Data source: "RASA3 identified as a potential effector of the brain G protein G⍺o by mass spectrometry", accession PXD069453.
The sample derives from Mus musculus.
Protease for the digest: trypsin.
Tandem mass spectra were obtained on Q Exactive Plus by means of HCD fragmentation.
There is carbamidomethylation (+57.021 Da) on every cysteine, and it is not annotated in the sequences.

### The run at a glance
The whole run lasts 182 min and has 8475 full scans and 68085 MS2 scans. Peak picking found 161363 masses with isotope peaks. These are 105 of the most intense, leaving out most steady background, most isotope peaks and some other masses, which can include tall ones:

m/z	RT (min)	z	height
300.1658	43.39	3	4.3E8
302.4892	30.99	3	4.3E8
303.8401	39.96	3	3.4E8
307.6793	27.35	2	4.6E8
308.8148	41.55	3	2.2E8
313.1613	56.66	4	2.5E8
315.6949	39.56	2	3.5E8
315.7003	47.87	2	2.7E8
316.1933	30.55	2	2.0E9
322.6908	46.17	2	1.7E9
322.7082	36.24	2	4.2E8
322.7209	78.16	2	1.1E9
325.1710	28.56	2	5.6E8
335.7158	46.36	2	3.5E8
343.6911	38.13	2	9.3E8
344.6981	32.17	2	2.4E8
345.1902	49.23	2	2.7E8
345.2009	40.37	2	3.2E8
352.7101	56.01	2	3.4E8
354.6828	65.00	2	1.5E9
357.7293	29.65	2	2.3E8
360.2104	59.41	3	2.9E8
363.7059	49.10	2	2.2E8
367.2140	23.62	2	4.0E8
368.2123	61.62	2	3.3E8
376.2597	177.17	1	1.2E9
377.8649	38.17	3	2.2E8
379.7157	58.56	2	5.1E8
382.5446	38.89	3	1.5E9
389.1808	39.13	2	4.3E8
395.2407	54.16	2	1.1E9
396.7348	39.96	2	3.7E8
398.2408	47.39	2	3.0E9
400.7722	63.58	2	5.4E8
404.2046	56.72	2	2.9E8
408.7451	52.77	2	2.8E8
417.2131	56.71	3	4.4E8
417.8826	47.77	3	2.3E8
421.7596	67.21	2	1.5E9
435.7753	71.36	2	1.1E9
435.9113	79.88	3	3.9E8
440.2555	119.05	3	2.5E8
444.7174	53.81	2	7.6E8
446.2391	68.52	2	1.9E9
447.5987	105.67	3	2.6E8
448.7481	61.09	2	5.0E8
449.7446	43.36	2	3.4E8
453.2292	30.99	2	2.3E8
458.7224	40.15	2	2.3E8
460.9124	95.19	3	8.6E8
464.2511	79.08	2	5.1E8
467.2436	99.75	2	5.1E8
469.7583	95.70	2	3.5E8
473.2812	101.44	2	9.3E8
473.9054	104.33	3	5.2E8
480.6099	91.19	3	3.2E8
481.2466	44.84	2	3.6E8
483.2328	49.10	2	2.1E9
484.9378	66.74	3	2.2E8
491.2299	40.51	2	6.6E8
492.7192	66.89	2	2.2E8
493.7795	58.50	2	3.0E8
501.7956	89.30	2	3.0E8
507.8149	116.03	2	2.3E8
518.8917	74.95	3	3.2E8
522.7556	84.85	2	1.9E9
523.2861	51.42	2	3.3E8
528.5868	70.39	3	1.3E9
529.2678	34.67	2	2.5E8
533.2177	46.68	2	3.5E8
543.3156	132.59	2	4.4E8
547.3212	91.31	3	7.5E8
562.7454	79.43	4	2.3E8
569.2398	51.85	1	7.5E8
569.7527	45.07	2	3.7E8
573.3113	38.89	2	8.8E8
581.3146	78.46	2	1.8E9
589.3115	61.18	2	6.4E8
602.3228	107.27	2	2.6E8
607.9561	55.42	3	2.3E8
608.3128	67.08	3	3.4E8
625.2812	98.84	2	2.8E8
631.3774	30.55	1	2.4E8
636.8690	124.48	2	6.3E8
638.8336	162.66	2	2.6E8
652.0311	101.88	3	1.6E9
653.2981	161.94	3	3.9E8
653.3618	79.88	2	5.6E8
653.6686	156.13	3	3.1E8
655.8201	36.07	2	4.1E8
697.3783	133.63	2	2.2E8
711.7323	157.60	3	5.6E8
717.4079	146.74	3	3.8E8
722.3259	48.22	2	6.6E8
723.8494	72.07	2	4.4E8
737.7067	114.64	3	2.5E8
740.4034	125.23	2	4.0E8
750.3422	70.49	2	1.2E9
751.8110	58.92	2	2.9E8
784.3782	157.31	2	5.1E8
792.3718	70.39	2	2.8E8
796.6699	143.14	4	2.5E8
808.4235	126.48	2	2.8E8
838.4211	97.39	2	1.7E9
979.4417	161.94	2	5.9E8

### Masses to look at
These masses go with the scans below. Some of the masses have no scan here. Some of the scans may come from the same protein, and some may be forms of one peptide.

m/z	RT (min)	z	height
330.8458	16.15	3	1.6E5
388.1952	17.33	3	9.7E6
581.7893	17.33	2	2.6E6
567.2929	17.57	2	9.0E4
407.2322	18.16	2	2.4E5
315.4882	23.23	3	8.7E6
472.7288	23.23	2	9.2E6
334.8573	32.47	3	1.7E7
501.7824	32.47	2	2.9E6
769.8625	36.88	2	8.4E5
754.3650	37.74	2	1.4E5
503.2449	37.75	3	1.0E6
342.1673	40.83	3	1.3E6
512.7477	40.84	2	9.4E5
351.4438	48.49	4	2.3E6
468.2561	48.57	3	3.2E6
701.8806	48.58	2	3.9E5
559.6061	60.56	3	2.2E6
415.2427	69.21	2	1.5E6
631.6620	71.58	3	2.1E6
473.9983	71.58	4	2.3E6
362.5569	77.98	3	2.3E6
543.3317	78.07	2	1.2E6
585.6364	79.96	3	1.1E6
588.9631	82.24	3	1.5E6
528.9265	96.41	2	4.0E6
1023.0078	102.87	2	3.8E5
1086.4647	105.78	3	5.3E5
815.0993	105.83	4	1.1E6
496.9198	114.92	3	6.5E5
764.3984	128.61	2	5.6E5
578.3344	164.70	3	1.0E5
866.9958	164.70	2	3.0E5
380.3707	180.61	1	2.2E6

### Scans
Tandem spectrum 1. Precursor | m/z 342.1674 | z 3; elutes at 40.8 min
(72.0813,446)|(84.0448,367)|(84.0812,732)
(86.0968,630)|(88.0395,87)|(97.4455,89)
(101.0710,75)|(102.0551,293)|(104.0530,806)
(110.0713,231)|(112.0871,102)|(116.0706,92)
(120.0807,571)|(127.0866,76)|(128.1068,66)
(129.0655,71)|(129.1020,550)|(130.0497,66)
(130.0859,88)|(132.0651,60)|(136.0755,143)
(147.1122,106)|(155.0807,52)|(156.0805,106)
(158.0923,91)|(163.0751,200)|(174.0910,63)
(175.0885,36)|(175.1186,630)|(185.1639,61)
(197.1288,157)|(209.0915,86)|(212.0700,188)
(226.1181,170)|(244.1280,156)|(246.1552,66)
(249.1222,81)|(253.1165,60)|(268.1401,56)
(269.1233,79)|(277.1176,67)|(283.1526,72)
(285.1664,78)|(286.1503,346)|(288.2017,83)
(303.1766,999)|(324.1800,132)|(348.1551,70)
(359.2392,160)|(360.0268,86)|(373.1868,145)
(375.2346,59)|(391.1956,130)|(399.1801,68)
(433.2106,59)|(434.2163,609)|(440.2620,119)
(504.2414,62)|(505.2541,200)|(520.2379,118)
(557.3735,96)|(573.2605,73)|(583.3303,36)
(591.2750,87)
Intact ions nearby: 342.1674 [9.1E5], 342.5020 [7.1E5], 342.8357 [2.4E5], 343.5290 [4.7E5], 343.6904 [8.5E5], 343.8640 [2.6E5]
Rank 1: DKFEAMQR [0.99]
Labelled peaks: {"84.0448": "imm E-H2O", "84.0812": "imm K-NH3", "88.0395": "a1", "101.0710": "imm Q", "102.0551": "imm E", "104.0530": "imm M", "112.0871": "imm R-NH3", "120.0807": "imm F", "158.0923": "y1-NH3", "175.1186": "y1", "226.1181": "b2-H2O", "244.1280": "b2", "249.1222": "int FE-CO", "277.1176": "int FE", "285.1664": "y2-H2O", "286.1503": "y2-NH3", "303.1766": "y2", "348.1551": "int FEA", "373.1868": "b3-H2O", "391.1956": "b3", "434.2163": "y3", "505.2541": "y4", "520.2379": "b4", "573.2605": "b5-H2O", "591.2750": "b5"}

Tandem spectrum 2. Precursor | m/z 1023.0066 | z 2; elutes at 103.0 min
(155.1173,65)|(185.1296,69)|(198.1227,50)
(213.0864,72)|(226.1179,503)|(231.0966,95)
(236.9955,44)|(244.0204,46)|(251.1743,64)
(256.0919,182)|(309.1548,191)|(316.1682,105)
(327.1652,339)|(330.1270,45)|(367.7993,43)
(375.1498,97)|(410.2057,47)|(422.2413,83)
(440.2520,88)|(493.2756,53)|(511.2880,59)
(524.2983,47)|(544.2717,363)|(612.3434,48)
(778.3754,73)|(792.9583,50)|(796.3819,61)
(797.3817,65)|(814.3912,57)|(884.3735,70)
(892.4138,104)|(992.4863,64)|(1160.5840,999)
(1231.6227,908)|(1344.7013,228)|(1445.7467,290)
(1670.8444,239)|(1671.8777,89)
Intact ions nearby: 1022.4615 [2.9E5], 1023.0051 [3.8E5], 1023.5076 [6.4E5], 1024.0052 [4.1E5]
Rank 1: GSETPQTIAPSTYTSTYLK [0.90]
Labelled peaks: {"185.1296": "int IA", "198.1227": "int PQ-CO", "213.0864": "int ET-H2O", "226.1179": "int PQ", "231.0966": "int ET", "256.0919": "b3-H2O", "309.1548": "int TPQ-H2O", "327.1652": "int TPQ", "375.1498": "b4", "440.2520": "int PQTI", "511.2880": "int PQTIA", "524.2983": "y4", "796.3819": "b8-H2O", "814.3912": "b8", "1160.5840": "y10", "1231.6227": "y11", "1344.7013": "y12", "1445.7467": "y13", "1670.8444": "y15"}

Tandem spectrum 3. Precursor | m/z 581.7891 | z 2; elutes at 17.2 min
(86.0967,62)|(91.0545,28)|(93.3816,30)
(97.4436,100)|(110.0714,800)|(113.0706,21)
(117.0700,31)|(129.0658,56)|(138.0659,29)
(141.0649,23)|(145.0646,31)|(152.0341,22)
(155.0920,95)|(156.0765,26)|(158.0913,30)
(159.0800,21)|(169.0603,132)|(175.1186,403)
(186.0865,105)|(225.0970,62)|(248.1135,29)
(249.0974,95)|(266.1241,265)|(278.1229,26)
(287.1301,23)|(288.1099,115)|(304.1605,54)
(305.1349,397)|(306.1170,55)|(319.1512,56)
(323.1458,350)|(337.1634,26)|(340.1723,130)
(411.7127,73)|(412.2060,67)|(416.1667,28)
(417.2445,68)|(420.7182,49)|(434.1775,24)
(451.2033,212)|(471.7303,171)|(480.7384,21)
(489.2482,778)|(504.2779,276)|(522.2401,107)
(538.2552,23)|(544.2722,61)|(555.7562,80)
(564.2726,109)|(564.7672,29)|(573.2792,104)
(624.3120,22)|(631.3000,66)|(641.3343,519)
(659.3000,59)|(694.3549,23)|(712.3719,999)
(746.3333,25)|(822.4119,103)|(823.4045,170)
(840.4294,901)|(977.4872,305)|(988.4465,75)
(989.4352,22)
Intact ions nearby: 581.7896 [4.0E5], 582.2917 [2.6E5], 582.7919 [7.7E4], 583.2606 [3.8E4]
Rank 1: GQHQAHSLER [0.99]
Labelled peaks: {"86.0967": "imm L/I", "110.0714": "imm H", "158.0913": "a2", "169.0603": "b2-NH3", "175.1186": "y1", "186.0865": "b2", "225.0970": "int HS", "266.1241": "int QH", "304.1605": "y2", "305.1349": "b3-H2O", "306.1170": "b3-NH3", "323.1458": "b3", "337.1634": "int HQA", "411.7127": "y7-H2O^2+", "412.2060": "y7-NH3^2+", "417.2445": "y3", "420.7182": "y7^2+", "434.1775": "b4-NH3", "451.2033": "b4", "480.7384": "y8-NH3^2+", "489.2482": "y8^2+", "504.2779": "y4", "522.2401": "b5", "544.2722": "y9-H2O^2+", "573.2792": "p-NH3^2+", "624.3120": "y5-NH3", "631.3000": "a6", "641.3343": "y5", "659.3000": "b6", "694.3549": "y6-H2O", "712.3719": "y6", "746.3333": "b7", "822.4119": "y7-H2O", "823.4045": "y7-NH3", "840.4294": "y7", "977.4872": "y8"}

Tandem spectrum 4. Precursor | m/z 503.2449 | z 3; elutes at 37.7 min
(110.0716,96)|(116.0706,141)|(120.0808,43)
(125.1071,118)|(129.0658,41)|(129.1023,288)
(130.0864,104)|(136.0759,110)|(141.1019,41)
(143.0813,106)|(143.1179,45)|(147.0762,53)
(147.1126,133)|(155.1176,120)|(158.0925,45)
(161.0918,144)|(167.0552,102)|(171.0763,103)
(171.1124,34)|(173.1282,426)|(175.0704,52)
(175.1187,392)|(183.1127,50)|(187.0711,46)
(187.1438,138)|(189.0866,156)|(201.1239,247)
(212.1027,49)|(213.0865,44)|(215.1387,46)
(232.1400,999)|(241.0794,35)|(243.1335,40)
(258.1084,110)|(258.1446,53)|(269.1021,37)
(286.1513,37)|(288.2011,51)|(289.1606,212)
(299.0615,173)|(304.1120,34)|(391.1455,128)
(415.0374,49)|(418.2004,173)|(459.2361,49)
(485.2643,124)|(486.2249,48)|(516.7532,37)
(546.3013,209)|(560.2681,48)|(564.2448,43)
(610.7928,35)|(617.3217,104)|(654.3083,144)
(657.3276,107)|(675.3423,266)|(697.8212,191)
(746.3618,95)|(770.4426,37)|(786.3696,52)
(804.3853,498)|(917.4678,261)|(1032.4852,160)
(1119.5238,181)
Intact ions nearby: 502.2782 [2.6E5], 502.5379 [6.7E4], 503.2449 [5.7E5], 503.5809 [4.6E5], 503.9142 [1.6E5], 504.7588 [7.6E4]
Rank 1: LSSTSDIEEKENR [0.99]
Labelled peaks: {"147.0762": "int SS-CO", "158.0925": "y1-NH3", "161.0918": "int ST-CO", "171.0763": "int ST-H2O", "173.1282": "a2", "175.0704": "int SS", "175.1187": "y1", "183.1127": "b2-H2O", "189.0866": "int ST", "201.1239": "b2", "215.1387": "int IE-CO", "243.1335": "int IE", "258.1446": "int EK", "289.1606": "y2", "304.1120": "int TSD", "391.1455": "int STSD", "418.2004": "y3", "459.2361": "y7^2+", "516.7532": "y8^2+", "546.3013": "y4", "560.2681": "y9^2+", "610.7928": "y10^2+", "654.3083": "y11^2+", "657.3276": "y5-H2O", "675.3423": "y5", "697.8212": "y12^2+", "786.3696": "y6-H2O", "804.3853": "y6", "917.4678": "y7", "1032.4852": "y8", "1119.5238": "y9"}

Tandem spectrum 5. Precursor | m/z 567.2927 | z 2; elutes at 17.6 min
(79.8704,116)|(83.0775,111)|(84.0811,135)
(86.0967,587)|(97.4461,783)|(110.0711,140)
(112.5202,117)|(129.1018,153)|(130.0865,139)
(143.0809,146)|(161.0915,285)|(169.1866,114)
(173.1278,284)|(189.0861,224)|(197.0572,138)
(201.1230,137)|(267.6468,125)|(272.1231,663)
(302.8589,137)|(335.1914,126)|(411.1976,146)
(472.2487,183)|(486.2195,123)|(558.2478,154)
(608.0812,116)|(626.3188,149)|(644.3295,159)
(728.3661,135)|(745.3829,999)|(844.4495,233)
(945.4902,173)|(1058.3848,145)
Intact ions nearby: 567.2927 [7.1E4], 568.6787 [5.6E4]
Rank 1: TSTVTTAHTSK [0.99]
Labelled peaks: {"84.0811": "imm K-NH3", "110.0711": "imm H", "129.1018": "y1-H2O", "130.0865": "y1-NH3", "161.0915": "a2", "173.1278": "int TV-CO", "189.0861": "b2", "201.1230": "int TV", "272.1231": "b3-H2O", "335.1914": "y3", "411.1976": "int TTAH", "472.2487": "y4", "626.3188": "y6-H2O", "644.3295": "y6", "745.3829": "y7", "844.4495": "y8", "945.4902": "y9"}

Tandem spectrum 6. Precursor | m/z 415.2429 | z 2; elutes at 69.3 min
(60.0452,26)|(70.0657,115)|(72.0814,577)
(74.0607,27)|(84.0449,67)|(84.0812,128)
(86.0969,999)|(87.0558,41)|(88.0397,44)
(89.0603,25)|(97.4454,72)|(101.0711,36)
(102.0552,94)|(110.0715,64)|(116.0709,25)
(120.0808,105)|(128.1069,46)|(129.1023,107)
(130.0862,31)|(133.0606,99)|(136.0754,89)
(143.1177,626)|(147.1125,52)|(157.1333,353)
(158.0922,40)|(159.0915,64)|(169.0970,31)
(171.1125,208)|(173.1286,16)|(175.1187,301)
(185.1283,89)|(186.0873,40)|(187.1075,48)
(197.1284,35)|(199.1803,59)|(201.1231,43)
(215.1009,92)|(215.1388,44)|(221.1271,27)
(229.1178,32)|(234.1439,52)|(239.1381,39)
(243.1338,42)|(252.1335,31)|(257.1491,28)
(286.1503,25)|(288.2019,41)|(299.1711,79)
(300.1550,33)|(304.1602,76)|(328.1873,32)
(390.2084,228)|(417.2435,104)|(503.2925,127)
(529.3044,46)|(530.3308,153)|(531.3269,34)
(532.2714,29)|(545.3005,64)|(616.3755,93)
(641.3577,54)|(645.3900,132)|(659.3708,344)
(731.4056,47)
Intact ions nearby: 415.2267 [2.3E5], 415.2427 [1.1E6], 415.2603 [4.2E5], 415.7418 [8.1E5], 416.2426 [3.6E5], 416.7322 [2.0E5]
Rank 1: AVELLER [0.90]
Labelled peaks: {"72.0814": "imm V", "84.0449": "imm E-H2O", "86.0969": "imm L/I", "102.0552": "imm E", "143.1177": "a2", "158.0922": "y1-NH3", "171.1125": "b2", "175.1187": "y1", "201.1231": "int VE-CO", "215.1388": "int EL-CO", "229.1178": "int VE", "243.1338": "int EL", "286.1503": "y2-H2O", "300.1550": "b3", "304.1602": "y2", "417.2435": "y3", "530.3308": "y4", "641.3577": "y5-H2O", "659.3708": "y5"}

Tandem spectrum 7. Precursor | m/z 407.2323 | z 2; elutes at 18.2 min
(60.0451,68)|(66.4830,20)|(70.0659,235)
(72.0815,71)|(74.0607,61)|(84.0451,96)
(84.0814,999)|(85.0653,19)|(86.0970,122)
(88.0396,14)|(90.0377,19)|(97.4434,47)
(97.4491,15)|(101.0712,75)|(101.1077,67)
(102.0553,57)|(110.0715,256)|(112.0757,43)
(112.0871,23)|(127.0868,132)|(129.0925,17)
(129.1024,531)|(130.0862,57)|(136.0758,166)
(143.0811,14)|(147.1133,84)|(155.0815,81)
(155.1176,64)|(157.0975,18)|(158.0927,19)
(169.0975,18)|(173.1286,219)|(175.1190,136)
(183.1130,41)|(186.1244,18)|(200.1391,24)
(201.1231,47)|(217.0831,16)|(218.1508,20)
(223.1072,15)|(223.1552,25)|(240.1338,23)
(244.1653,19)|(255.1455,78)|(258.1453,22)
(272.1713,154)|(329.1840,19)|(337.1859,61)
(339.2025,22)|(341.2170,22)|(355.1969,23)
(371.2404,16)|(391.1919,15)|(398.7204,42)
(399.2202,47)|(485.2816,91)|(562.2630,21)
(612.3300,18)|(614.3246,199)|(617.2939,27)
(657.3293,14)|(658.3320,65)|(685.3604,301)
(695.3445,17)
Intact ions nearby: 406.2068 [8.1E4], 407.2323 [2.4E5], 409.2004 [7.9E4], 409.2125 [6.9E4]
Rank 1: KAENVPR [0.99]
Labelled peaks: {"70.0659": "imm P", "72.0815": "imm V", "84.0451": "imm E-H2O", "84.0814": "imm K-NH3", "101.1077": "a1", "102.0553": "imm E", "112.0871": "imm R-NH3", "158.0927": "y1-NH3", "175.1190": "y1", "183.1130": "b2-NH3", "200.1391": "b2", "255.1455": "y2-NH3", "272.1713": "y2", "329.1840": "b3", "371.2404": "y3", "398.7204": "p-NH3^2+", "485.2816": "y4", "614.3246": "y5", "685.3604": "y6"}

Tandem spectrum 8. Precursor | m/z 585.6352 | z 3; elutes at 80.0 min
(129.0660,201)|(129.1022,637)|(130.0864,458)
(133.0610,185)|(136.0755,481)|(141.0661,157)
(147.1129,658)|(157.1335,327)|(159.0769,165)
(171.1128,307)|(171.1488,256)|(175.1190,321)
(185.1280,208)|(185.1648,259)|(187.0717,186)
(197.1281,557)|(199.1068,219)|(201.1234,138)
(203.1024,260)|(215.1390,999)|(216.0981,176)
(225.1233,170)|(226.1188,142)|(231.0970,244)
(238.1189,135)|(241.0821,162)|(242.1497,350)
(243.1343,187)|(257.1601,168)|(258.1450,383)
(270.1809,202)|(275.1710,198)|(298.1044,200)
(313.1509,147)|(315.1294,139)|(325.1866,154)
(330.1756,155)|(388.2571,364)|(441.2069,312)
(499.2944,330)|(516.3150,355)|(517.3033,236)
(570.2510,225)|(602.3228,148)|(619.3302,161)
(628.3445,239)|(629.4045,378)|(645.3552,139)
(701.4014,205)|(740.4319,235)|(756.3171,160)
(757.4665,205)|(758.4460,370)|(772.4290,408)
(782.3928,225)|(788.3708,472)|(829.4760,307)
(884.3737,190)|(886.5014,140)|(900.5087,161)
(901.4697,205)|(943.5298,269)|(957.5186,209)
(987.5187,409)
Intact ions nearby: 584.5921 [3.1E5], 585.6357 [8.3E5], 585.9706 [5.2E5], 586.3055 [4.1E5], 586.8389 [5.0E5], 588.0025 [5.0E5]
Rank 1: ELPTGGQEGEQLQLQK [0.99]
Labelled peaks: {"129.1022": "y1-H2O", "130.0864": "y1-NH3", "147.1129": "y1", "215.1390": "a2", "216.0981": "int TGG", "225.1233": "b2-H2O", "243.1343": "b2", "257.1601": "y2-H2O", "258.1450": "y2-NH3", "275.1710": "y2", "313.1509": "int PTGG", "315.1294": "int GQE", "388.2571": "y3", "441.2069": "int PTGGQ", "499.2944": "y4-NH3", "516.3150": "y4", "570.2510": "int PTGGQE", "629.4045": "y5", "740.4319": "y6-NH3", "757.4665": "y6", "886.5014": "y7", "943.5298": "y8"}

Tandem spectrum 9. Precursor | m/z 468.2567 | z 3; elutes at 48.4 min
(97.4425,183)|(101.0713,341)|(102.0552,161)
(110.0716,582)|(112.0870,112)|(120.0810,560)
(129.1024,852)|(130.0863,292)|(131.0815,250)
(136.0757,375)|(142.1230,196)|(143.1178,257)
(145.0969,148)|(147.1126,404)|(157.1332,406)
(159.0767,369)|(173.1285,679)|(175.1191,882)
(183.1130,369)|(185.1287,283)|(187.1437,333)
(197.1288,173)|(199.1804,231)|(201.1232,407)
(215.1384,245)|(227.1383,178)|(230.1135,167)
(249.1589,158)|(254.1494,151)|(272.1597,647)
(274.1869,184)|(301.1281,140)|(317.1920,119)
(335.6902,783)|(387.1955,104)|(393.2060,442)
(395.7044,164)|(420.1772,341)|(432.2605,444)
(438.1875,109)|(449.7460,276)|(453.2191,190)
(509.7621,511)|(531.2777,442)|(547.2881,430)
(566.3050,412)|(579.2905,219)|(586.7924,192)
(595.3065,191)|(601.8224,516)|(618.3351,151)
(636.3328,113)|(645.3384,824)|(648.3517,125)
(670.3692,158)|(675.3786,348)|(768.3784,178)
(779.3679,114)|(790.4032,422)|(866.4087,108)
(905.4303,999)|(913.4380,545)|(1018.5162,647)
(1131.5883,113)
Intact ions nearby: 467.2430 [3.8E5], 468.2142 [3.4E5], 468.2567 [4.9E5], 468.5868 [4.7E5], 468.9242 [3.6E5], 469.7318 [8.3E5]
Rank 1: ISALLDDKDKER [0.99]
Labelled peaks: {"102.0552": "imm E", "112.0870": "imm R-NH3", "131.0815": "int SA-CO", "157.1332": "int AL-CO", "159.0767": "int SA", "173.1285": "a2", "175.1191": "y1", "183.1130": "b2-H2O", "185.1287": "int AL", "201.1232": "b2", "254.1494": "b3-H2O", "272.1597": "b3", "387.1955": "y6-NH3^2+", "395.7044": "y6^2+", "432.2605": "y3", "453.2191": "y7^2+", "509.7621": "y8^2+", "547.2881": "y4", "566.3050": "y9^2+", "601.8224": "y10^2+", "636.3328": "y11-H2O^2+", "645.3384": "y11^2+", "675.3786": "y5", "790.4032": "y6", "905.4303": "y7", "1018.5162": "y8", "1131.5883": "y9"}

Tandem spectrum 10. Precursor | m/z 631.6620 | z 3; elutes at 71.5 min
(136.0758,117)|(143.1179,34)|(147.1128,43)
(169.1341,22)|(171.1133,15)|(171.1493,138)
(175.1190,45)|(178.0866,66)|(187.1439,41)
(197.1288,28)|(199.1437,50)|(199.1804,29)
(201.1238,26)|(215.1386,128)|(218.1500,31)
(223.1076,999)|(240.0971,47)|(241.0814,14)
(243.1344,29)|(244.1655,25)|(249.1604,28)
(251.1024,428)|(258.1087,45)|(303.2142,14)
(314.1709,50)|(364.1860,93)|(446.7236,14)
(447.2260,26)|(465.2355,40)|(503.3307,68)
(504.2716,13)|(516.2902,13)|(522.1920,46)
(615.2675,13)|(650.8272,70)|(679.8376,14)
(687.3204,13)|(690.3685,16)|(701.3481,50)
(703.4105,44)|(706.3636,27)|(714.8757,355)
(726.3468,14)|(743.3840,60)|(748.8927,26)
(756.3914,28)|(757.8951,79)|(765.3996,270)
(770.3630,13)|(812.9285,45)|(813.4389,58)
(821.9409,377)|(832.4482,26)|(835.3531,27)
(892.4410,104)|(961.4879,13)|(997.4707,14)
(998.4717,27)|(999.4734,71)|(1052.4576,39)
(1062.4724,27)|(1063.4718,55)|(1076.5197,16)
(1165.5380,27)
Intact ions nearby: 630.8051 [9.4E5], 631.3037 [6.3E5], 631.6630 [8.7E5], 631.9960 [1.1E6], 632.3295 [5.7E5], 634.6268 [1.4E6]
Rank 1: SYLTPVRDEEAESLRK [0.99]
Labelled peaks: {"136.0758": "imm Y", "147.1128": "y1", "169.1341": "int PV-CO", "187.1439": "int LT-CO", "197.1288": "int PV", "201.1238": "int SL", "215.1386": "int LT", "223.1076": "a2", "251.1024": "b2", "303.2142": "y2", "364.1860": "b3", "447.2260": "b4-H2O", "465.2355": "b4", "503.3307": "y4", "687.3204": "b12-NH3^2+", "703.4105": "y6", "706.3636": "y12-NH3^2+", "714.8757": "y12^2+", "726.3468": "int PVRDEE", "756.3914": "y13-H2O^2+", "765.3996": "y13^2+", "812.9285": "y14-H2O^2+", "821.9409": "y14^2+", "832.4482": "y7", "961.4879": "y8", "1076.5197": "y9"}

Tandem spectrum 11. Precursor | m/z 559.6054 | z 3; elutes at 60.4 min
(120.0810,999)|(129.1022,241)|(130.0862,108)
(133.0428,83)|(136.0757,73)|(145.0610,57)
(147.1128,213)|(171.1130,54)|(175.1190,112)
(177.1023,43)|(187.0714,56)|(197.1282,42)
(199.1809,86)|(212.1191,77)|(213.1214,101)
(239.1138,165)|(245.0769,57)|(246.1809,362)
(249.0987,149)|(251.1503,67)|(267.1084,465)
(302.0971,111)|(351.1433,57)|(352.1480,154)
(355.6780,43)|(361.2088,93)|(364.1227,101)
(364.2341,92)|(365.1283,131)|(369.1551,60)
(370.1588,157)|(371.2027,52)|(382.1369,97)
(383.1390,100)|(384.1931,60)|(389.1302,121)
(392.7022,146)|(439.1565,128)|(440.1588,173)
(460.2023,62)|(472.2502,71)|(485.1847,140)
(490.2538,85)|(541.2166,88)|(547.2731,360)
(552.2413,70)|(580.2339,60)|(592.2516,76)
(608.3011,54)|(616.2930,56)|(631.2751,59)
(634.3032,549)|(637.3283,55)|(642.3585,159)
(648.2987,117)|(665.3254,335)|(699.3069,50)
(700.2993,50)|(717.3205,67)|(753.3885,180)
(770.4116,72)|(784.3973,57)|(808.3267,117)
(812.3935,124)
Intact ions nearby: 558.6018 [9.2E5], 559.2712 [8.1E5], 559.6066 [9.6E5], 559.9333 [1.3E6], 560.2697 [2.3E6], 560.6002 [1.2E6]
Rank 1: unassigned

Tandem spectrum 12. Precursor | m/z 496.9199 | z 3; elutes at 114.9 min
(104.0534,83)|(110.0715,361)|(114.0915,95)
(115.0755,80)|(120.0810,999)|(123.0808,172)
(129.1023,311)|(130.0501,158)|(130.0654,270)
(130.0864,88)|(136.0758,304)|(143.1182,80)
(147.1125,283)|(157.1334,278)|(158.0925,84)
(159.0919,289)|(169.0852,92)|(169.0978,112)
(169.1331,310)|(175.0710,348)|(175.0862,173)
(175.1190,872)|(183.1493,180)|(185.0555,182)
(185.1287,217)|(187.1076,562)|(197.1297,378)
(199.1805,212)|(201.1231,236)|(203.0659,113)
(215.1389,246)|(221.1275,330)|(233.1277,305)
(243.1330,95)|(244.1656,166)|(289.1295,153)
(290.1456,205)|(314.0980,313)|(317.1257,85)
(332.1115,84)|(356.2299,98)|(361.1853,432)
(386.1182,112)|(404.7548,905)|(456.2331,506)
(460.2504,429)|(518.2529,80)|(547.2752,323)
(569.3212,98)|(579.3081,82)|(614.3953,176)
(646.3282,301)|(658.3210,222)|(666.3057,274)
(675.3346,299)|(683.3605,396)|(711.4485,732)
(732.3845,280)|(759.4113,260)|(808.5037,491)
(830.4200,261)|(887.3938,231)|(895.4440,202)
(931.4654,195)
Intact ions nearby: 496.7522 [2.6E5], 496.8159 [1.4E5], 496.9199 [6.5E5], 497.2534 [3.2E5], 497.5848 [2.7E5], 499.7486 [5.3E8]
Rank 1: DSELLTFNLSGHR [0.99]
Labelled peaks: {"110.0715": "imm H", "120.0810": "imm F", "158.0925": "y1-NH3", "175.0710": "a2", "175.1190": "y1", "185.0555": "b2-H2O", "203.0659": "b2", "314.0980": "b3-H2O", "332.1115": "b3", "456.2331": "y4", "569.3212": "y5", "683.3605": "y6", "830.4200": "y7", "931.4654": "y8"}

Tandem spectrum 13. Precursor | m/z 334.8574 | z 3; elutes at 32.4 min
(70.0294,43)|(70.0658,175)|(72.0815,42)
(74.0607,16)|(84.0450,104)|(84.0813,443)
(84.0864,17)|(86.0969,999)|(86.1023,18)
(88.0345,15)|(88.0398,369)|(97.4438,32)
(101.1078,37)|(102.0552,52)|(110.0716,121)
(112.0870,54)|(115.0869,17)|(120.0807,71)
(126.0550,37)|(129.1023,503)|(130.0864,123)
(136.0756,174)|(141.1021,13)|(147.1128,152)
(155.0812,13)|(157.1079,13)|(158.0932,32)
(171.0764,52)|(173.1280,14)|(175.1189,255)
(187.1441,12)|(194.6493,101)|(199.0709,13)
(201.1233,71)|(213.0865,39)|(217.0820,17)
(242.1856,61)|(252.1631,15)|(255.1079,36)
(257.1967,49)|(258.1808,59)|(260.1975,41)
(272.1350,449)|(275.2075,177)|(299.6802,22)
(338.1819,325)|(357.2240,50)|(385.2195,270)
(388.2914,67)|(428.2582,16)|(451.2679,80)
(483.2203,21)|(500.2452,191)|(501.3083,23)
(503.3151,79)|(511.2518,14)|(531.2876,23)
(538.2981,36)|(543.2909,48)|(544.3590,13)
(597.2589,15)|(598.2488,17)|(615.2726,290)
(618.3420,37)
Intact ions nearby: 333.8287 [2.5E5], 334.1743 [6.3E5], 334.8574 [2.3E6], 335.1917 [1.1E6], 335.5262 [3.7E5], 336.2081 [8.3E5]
Rank 1: RDLDDLKK [0.99]
Labelled peaks: {"74.0607": "y1^2+", "84.0813": "imm K-NH3", "86.0969": "imm L/I", "88.0398": "imm D", "101.1078": "imm K", "112.0870": "imm R-NH3", "129.1023": "y1-H2O", "130.0864": "y1-NH3", "147.1128": "y1", "194.6493": "y3^2+", "242.1856": "int LK", "252.1631": "y4^2+", "255.1079": "b2-NH3", "257.1967": "y2-H2O", "258.1808": "y2-NH3", "272.1350": "b2", "275.2075": "y2", "357.2240": "a3", "385.2195": "b3", "388.2914": "y3", "483.2203": "b4-NH3", "500.2452": "b4", "503.3151": "y4", "597.2589": "b5-H2O", "598.2488": "b5-NH3", "615.2726": "b5", "618.3420": "y5"}

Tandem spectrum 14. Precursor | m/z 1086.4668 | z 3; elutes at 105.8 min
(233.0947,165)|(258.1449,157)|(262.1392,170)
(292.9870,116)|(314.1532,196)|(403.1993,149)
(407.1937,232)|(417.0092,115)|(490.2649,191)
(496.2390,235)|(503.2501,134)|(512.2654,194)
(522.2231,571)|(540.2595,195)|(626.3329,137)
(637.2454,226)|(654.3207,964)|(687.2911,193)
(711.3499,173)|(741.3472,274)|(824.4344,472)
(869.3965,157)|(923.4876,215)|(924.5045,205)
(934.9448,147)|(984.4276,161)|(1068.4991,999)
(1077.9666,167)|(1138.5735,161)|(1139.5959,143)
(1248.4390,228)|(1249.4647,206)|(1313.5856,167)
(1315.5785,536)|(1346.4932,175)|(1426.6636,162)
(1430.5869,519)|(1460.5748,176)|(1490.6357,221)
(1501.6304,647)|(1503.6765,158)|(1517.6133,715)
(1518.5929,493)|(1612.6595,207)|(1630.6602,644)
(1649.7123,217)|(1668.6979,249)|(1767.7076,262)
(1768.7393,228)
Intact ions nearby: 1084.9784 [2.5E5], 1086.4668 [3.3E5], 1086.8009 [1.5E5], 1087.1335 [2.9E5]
Rank 1: MTVAHM[+15.9949]WFDNQIHEADTTEDQSGTSFDK [0.99]
Labelled peaks: {"233.0947": "b2", "262.1392": "y2", "314.1532": "b3-H2O", "403.1993": "b4", "496.2390": "y4", "512.2654": "a5", "540.2595": "b5", "654.3207": "y6", "687.2911": "b6", "741.3472": "y7", "869.3965": "y8", "984.4276": "y9", "1315.5785": "y12", "1430.5869": "y13", "1490.6357": "b12", "1501.6304": "y14", "1612.6595": "y15-H2O", "1630.6602": "y15", "1767.7076": "y16"}

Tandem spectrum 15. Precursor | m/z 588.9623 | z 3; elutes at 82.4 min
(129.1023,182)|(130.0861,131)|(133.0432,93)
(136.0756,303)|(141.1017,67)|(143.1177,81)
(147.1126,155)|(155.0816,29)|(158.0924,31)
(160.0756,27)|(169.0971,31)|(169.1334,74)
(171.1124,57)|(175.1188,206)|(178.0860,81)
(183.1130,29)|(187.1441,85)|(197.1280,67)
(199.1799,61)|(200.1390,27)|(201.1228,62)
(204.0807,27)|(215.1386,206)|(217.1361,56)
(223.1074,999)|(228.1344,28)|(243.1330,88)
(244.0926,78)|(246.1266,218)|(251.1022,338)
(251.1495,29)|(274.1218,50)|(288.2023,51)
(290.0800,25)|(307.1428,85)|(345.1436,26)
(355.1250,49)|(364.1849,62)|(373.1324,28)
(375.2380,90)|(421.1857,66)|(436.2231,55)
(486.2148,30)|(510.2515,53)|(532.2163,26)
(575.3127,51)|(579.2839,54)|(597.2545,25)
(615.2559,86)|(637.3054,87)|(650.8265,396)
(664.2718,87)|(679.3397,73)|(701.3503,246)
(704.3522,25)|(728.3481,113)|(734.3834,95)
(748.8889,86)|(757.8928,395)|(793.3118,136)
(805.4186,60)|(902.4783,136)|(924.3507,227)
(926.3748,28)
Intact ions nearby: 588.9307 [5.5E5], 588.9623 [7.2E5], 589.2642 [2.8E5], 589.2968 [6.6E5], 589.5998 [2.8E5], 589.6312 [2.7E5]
Compared with scan 10, the neutral mass is about 128.10 Da lighter. Shared peaks include scan 10's b2 and b3. Shifted by that mass, divided by the ion's charge: that scan's y2 to 175.1188 (y1 here), y4 to 375.2380 (y3 here), y6 to 575.3127 (y5 here), y7 to 704.3522 (y6 here), y12^2+ to 650.8265 (y11^2+ here).
Rank 1: SYLTPVRDEEAESLR [0.99]
Labelled peaks: {"136.0756": "imm Y", "158.0924": "y1-NH3", "169.1334": "int PV-CO", "175.1188": "y1", "183.1130": "int SL-H2O", "187.1441": "int LT-CO", "197.1280": "int PV", "201.1228": "int SL", "215.1386": "int LT", "223.1074": "a2", "251.1022": "b2", "288.2023": "y2", "364.1849": "b3", "375.2380": "y3", "575.3127": "y5", "650.8265": "y11^2+", "701.3503": "y12^2+", "704.3522": "y6", "748.8889": "y13-H2O^2+", "757.8928": "y13^2+"}
Probable co-eluting peptide: CIVHIHTPAGAAVSAMK, charge 3, m/z 588.31; its peaks: y1 147.1126, b2 274.1218, y4 436.2231, b4 510.2515, y8 734.3834, y9 805.4186, y10 902.4783

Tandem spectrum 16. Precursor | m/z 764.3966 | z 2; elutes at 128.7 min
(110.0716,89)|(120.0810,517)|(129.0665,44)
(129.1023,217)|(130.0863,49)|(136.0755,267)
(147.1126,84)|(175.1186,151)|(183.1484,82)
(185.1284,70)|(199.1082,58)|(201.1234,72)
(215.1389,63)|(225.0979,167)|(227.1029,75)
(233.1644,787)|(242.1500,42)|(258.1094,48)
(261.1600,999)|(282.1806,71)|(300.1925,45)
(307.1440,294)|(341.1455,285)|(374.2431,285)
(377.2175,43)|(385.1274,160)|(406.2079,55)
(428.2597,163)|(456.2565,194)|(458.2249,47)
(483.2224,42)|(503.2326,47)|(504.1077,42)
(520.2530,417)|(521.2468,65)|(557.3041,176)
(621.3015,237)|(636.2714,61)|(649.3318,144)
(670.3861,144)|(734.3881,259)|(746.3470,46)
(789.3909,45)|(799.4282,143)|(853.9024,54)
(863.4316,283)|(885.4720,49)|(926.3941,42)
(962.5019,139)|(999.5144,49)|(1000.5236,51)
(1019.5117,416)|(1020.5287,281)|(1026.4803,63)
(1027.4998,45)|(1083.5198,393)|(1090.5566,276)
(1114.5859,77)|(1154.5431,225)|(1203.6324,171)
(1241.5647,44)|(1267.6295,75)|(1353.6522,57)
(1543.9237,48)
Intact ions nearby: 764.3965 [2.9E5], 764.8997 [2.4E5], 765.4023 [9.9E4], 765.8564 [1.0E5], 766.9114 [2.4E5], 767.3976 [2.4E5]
Rank 1: LFLAGYELTPTM[+15.9949]R [0.99]
Labelled peaks: {"120.0810": "imm F", "129.0665": "int AG", "136.0755": "imm Y", "175.1186": "y1", "185.1284": "int LA", "199.1082": "int TP", "215.1389": "int LT", "233.1644": "a2", "242.1500": "int LAG", "261.1600": "b2", "374.2431": "b3", "456.2565": "y4-CH4SO", "503.2326": "y4-NH3", "520.2530": "y4", "557.3041": "y5-CH4SO", "621.3015": "y5", "670.3861": "y6-CH4SO", "734.3881": "y6", "799.4282": "y7-CH4SO", "863.4316": "y7", "1019.5117": "y9-CH4SO", "1026.4803": "y8", "1083.5198": "y9", "1090.5566": "y10-CH4SO", "1154.5431": "y10", "1203.6324": "y11-CH4SO", "1267.6295": "y11", "1353.6522": "b12"}

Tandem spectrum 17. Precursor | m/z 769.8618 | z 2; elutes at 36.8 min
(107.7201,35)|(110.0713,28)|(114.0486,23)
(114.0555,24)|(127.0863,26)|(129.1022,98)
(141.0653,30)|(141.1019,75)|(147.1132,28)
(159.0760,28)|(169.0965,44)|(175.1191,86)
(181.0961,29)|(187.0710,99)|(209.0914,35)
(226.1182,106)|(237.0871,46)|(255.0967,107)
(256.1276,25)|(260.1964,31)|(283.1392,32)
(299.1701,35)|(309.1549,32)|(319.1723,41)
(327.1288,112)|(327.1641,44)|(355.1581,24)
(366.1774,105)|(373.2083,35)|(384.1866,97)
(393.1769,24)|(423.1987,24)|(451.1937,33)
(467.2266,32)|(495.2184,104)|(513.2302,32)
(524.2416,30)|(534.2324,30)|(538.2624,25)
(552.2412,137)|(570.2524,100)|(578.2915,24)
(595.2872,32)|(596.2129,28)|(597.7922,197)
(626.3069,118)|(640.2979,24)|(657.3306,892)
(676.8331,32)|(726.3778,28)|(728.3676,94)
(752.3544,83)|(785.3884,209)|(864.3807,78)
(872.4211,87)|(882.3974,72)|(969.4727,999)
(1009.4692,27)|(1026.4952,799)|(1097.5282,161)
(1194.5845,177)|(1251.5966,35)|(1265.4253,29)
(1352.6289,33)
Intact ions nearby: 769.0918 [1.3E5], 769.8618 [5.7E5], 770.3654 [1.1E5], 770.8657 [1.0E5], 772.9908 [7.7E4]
Rank 1: GETGPAGPSGAP[+15.9949]GP[+15.9949]AGAR [0.40]
Labelled peaks: {"141.1019": "int PA-CO", "159.0760": "a2", "169.0965": "int PA", "175.1191": "y1", "187.0710": "b2", "226.1182": "int GPA", "256.1276": "int TGP", "283.1392": "int GPAG", "327.1288": "b4-H2O", "327.1641": "int TGPA", "355.1581": "int AP[+15.9949]GP[+15.9949]", "467.2266": "int PAGPSG", "495.2184": "b6-H2O", "513.2302": "b6", "552.2412": "b7-H2O", "570.2524": "b7", "597.7922": "y14^2+", "626.3069": "y15^2+", "640.2979": "y7-NH3", "657.3306": "y7", "676.8331": "y16^2+", "728.3676": "y8", "785.3884": "y9", "864.3807": "b11-H2O", "872.4211": "y10", "882.3974": "b11", "969.4727": "y11", "1009.4692": "y12-NH3", "1026.4952": "y12", "1097.5282": "y13", "1194.5845": "y14", "1251.5966": "y15"}

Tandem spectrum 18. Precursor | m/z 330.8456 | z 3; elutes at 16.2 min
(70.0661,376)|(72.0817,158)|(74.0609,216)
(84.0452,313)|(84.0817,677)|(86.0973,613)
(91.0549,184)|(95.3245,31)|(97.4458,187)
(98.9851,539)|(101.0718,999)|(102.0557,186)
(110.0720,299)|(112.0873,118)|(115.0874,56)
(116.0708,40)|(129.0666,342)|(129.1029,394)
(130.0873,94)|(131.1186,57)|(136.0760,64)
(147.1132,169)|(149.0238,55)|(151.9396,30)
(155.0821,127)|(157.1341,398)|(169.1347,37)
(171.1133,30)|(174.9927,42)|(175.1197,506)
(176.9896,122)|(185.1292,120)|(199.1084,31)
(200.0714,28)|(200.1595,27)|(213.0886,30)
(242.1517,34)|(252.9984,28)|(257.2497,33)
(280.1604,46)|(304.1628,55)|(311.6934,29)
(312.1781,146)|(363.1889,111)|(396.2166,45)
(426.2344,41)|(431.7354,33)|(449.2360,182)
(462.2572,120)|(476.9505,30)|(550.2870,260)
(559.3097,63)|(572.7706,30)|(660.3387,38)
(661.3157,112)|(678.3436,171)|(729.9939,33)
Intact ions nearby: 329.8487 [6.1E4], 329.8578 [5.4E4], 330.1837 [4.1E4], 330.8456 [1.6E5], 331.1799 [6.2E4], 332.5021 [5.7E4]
Rank 1: GAALQTHHR [0.99]
Labelled peaks: {"74.0609": "imm T", "84.0452": "imm Q-NH3", "86.0973": "imm L/I", "101.0718": "a2", "110.0720": "imm H", "112.0873": "imm R-NH3", "129.0666": "b2", "157.1341": "int AL-CO", "175.1197": "y1", "185.1292": "int AL", "242.1517": "int LQ", "312.1781": "y2", "396.2166": "y6^2+", "431.7354": "y7^2+", "449.2360": "y3", "550.2870": "y4", "660.3387": "y5-H2O", "661.3157": "y5-NH3", "678.3436": "y5"}

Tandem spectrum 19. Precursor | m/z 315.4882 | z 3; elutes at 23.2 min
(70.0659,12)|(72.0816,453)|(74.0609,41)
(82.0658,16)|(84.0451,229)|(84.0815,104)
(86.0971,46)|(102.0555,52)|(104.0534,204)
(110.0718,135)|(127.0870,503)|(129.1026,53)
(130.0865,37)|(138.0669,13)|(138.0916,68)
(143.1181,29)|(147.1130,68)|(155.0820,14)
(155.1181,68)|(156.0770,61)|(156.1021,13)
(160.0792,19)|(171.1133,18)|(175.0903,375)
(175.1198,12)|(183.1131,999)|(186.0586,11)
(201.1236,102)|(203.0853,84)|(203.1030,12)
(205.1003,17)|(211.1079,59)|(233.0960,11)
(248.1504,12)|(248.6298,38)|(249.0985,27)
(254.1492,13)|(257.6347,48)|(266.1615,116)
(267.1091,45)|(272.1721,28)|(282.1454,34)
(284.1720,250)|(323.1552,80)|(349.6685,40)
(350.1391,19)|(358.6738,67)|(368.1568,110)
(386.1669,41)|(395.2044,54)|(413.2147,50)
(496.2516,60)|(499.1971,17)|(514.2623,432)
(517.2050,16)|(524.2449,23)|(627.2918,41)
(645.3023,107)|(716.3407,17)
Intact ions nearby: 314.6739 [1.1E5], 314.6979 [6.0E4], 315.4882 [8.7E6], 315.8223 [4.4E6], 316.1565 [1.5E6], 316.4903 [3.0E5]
Rank 1: EVAMTEHK [0.99]
Labelled peaks: {"72.0816": "imm V", "74.0609": "y1^2+", "84.0451": "imm E-H2O", "84.0815": "imm K-NH3", "102.0555": "a1", "104.0534": "imm M", "110.0718": "imm H", "129.1026": "y1-H2O", "130.0865": "y1-NH3", "143.1181": "int VA-CO", "147.1130": "y1", "171.1133": "int VA", "175.0903": "int AM-CO", "201.1236": "a2", "203.0853": "int AM", "205.1003": "int MT-CO", "211.1079": "b2-H2O", "233.0960": "int MT", "248.6298": "y4-H2O^2+", "249.0985": "int EH-H2O", "257.6347": "y4^2+", "266.1615": "y2-H2O", "267.1091": "int EH", "282.1454": "b3-H2O", "284.1720": "y2", "323.1552": "y5^2+", "349.6685": "y6-H2O^2+", "358.6738": "y6^2+", "368.1568": "int TEH", "395.2044": "y3-H2O", "413.2147": "y3", "496.2516": "y4-H2O", "499.1971": "int MTEH", "514.2623": "y4", "627.2918": "y5-H2O", "645.3023": "y5", "716.3407": "y6"}

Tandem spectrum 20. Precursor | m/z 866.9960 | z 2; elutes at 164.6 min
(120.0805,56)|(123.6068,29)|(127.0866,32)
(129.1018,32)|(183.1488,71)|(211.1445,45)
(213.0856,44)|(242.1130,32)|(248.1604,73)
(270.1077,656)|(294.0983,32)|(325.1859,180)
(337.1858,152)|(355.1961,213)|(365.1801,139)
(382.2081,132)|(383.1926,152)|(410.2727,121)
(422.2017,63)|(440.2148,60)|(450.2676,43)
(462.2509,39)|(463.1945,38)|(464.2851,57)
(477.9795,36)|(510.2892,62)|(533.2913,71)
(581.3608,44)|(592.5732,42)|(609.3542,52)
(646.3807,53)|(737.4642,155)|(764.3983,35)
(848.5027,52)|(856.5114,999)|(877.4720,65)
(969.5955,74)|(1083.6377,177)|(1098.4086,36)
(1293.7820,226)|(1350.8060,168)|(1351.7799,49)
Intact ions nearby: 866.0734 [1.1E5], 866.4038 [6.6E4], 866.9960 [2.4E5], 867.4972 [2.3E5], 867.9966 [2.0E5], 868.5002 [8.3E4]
Rank 1: [+26.0157]-EGGLGPLNIPLLADVTK [0.85]
Labelled peaks: {"129.1018": "y1-H2O", "183.1488": "int PL-CO", "211.1445": "int PL", "213.0856": "b2", "242.1130": "a3", "248.1604": "y2", "270.1077": "b3", "325.1859": "int PLN", "355.1961": "a4", "365.1801": "b4-H2O", "382.2081": "int GPLN", "383.1926": "b4", "422.2017": "b5-H2O", "440.2148": "b5", "462.2509": "y4", "510.2892": "int PLLAD", "533.2913": "y5", "646.3807": "y6", "764.3983": "b8", "856.5114": "y8", "877.4720": "b9", "969.5955": "y9", "1083.6377": "y10", "1293.7820": "y12", "1350.8060": "y13"}

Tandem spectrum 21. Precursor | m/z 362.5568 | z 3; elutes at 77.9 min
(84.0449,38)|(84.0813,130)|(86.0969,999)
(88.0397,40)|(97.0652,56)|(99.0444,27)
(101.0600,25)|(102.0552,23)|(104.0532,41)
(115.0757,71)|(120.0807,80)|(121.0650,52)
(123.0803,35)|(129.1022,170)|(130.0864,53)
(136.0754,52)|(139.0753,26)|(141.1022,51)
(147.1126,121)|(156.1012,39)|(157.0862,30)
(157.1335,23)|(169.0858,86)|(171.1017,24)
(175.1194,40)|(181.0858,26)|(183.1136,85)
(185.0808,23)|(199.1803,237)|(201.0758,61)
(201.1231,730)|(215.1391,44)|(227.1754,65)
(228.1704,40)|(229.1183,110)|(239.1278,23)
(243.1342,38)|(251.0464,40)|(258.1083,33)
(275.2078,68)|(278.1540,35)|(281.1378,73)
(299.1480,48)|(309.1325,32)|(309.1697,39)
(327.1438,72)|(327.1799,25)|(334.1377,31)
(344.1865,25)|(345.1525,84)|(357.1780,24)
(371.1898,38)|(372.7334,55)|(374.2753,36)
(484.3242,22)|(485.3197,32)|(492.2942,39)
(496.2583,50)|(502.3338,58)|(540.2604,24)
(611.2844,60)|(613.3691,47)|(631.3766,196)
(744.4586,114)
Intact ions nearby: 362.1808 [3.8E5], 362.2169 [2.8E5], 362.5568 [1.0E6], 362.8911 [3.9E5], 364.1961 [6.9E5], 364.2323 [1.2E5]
Rank 1: DLLLEQVKK [0.99]
Labelled peaks: {"84.0449": "imm E-H2O", "84.0813": "imm K-NH3", "86.0969": "imm L/I", "88.0397": "a1", "102.0552": "imm E", "129.1022": "y1-H2O", "130.0864": "y1-NH3", "147.1126": "y1", "199.1803": "int LL-CO", "201.1231": "a2", "215.1391": "int LE-CO", "227.1754": "int LL", "228.1704": "int VK", "229.1183": "b2", "243.1342": "int LE", "258.1083": "int EQ", "275.2078": "y2", "357.1780": "int EQV", "371.1898": "int LEQ", "372.7334": "y6^2+", "374.2753": "y3", "484.3242": "y4-H2O", "502.3338": "y4", "613.3691": "y5-H2O", "631.3766": "y5", "744.4586": "y6"}

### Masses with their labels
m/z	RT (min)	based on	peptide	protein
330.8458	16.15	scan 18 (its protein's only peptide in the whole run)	GAALQTHHR	Cdkl5 (rests on one peptide)
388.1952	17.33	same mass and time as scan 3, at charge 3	GQHQAHSLER	Plp1
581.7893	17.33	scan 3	GQHQAHSLER	Plp1
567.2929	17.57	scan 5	TSTVTTAHTSK	Ralgapb
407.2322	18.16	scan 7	KAENVPR	Arhgef11
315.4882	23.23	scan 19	EVAMTEHK	Atp1a3
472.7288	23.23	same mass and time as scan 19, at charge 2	EVAMTEHK	Atp1a3
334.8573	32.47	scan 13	RDLDDLKK	Atp1a3
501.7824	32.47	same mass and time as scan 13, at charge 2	RDLDDLKK	Atp1a3
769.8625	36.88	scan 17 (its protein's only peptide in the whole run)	GETGPAGPSGAP[+15.9949]GP[+15.9949]AGAR (only a guess)	Col3a1, if the peptide is right (rests on one peptide)
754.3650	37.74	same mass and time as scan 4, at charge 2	LSSTSDIEEKENR	Ppp1r12b
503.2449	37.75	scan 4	LSSTSDIEEKENR	Ppp1r12b
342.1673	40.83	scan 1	DKFEAMQR	Nexn
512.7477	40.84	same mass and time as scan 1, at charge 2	DKFEAMQR	Nexn
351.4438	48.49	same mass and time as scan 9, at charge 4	ISALLDDKDKER	Ppp1r12b
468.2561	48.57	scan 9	ISALLDDKDKER	Ppp1r12b
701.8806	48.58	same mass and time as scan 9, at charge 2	ISALLDDKDKER	Ppp1r12b
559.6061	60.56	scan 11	unassigned	-
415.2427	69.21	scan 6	AVELLER	Lin7b (or a close relative)
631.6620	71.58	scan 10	SYLTPVRDEEAESLRK	Ppp1r12b
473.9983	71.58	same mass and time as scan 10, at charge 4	SYLTPVRDEEAESLRK	Ppp1r12b
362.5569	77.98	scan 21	DLLLEQVKK	Ppp1r12b
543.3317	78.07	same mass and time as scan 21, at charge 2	DLLLEQVKK	Ppp1r12b
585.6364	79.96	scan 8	ELPTGGQEGEQLQLQK	Snap47
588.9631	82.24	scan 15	SYLTPVRDEEAESLR	Ppp1r12b
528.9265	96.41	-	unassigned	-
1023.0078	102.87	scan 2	GSETPQTIAPSTYTSTYLK	Ppp1r12b
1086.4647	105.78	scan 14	MTVAHM[+15.9949]WFDNQIHEADTTEDQSGTSFDK	Atp1a3
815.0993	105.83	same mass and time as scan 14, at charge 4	MTVAHM[+15.9949]WFDNQIHEADTTEDQSGTSFDK	Atp1a3
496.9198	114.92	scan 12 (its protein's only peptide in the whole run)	DSELLTFNLSGHR	Nkain4 (rests on one peptide)
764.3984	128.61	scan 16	LFLAGYELTPTM[+15.9949]R	Vps26b
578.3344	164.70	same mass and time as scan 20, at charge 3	[+26.0157]-EGGLGPLNIPLLADVTK	Prdx2
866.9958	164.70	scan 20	[+26.0157]-EGGLGPLNIPLLADVTK	Prdx2
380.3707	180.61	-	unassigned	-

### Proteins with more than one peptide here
- Scans 2, 4, 9, 10, 15 and 21: 6 peptides of Protein phosphatase 1 regulatory subunit 12B (Ppp1r12b, Q8BG95). These scans cover residues 171-179, 476-487, 501-513, 536-554 and 617-632 of its 976 residues.
- Scans 13, 14 and 19: 3 peptides of Sodium/potassium-transporting ATPase subunit alpha-3 (Atp1a3, Q6PIC6). These scans cover residues 20-35 and 376-403 of its 1013 residues.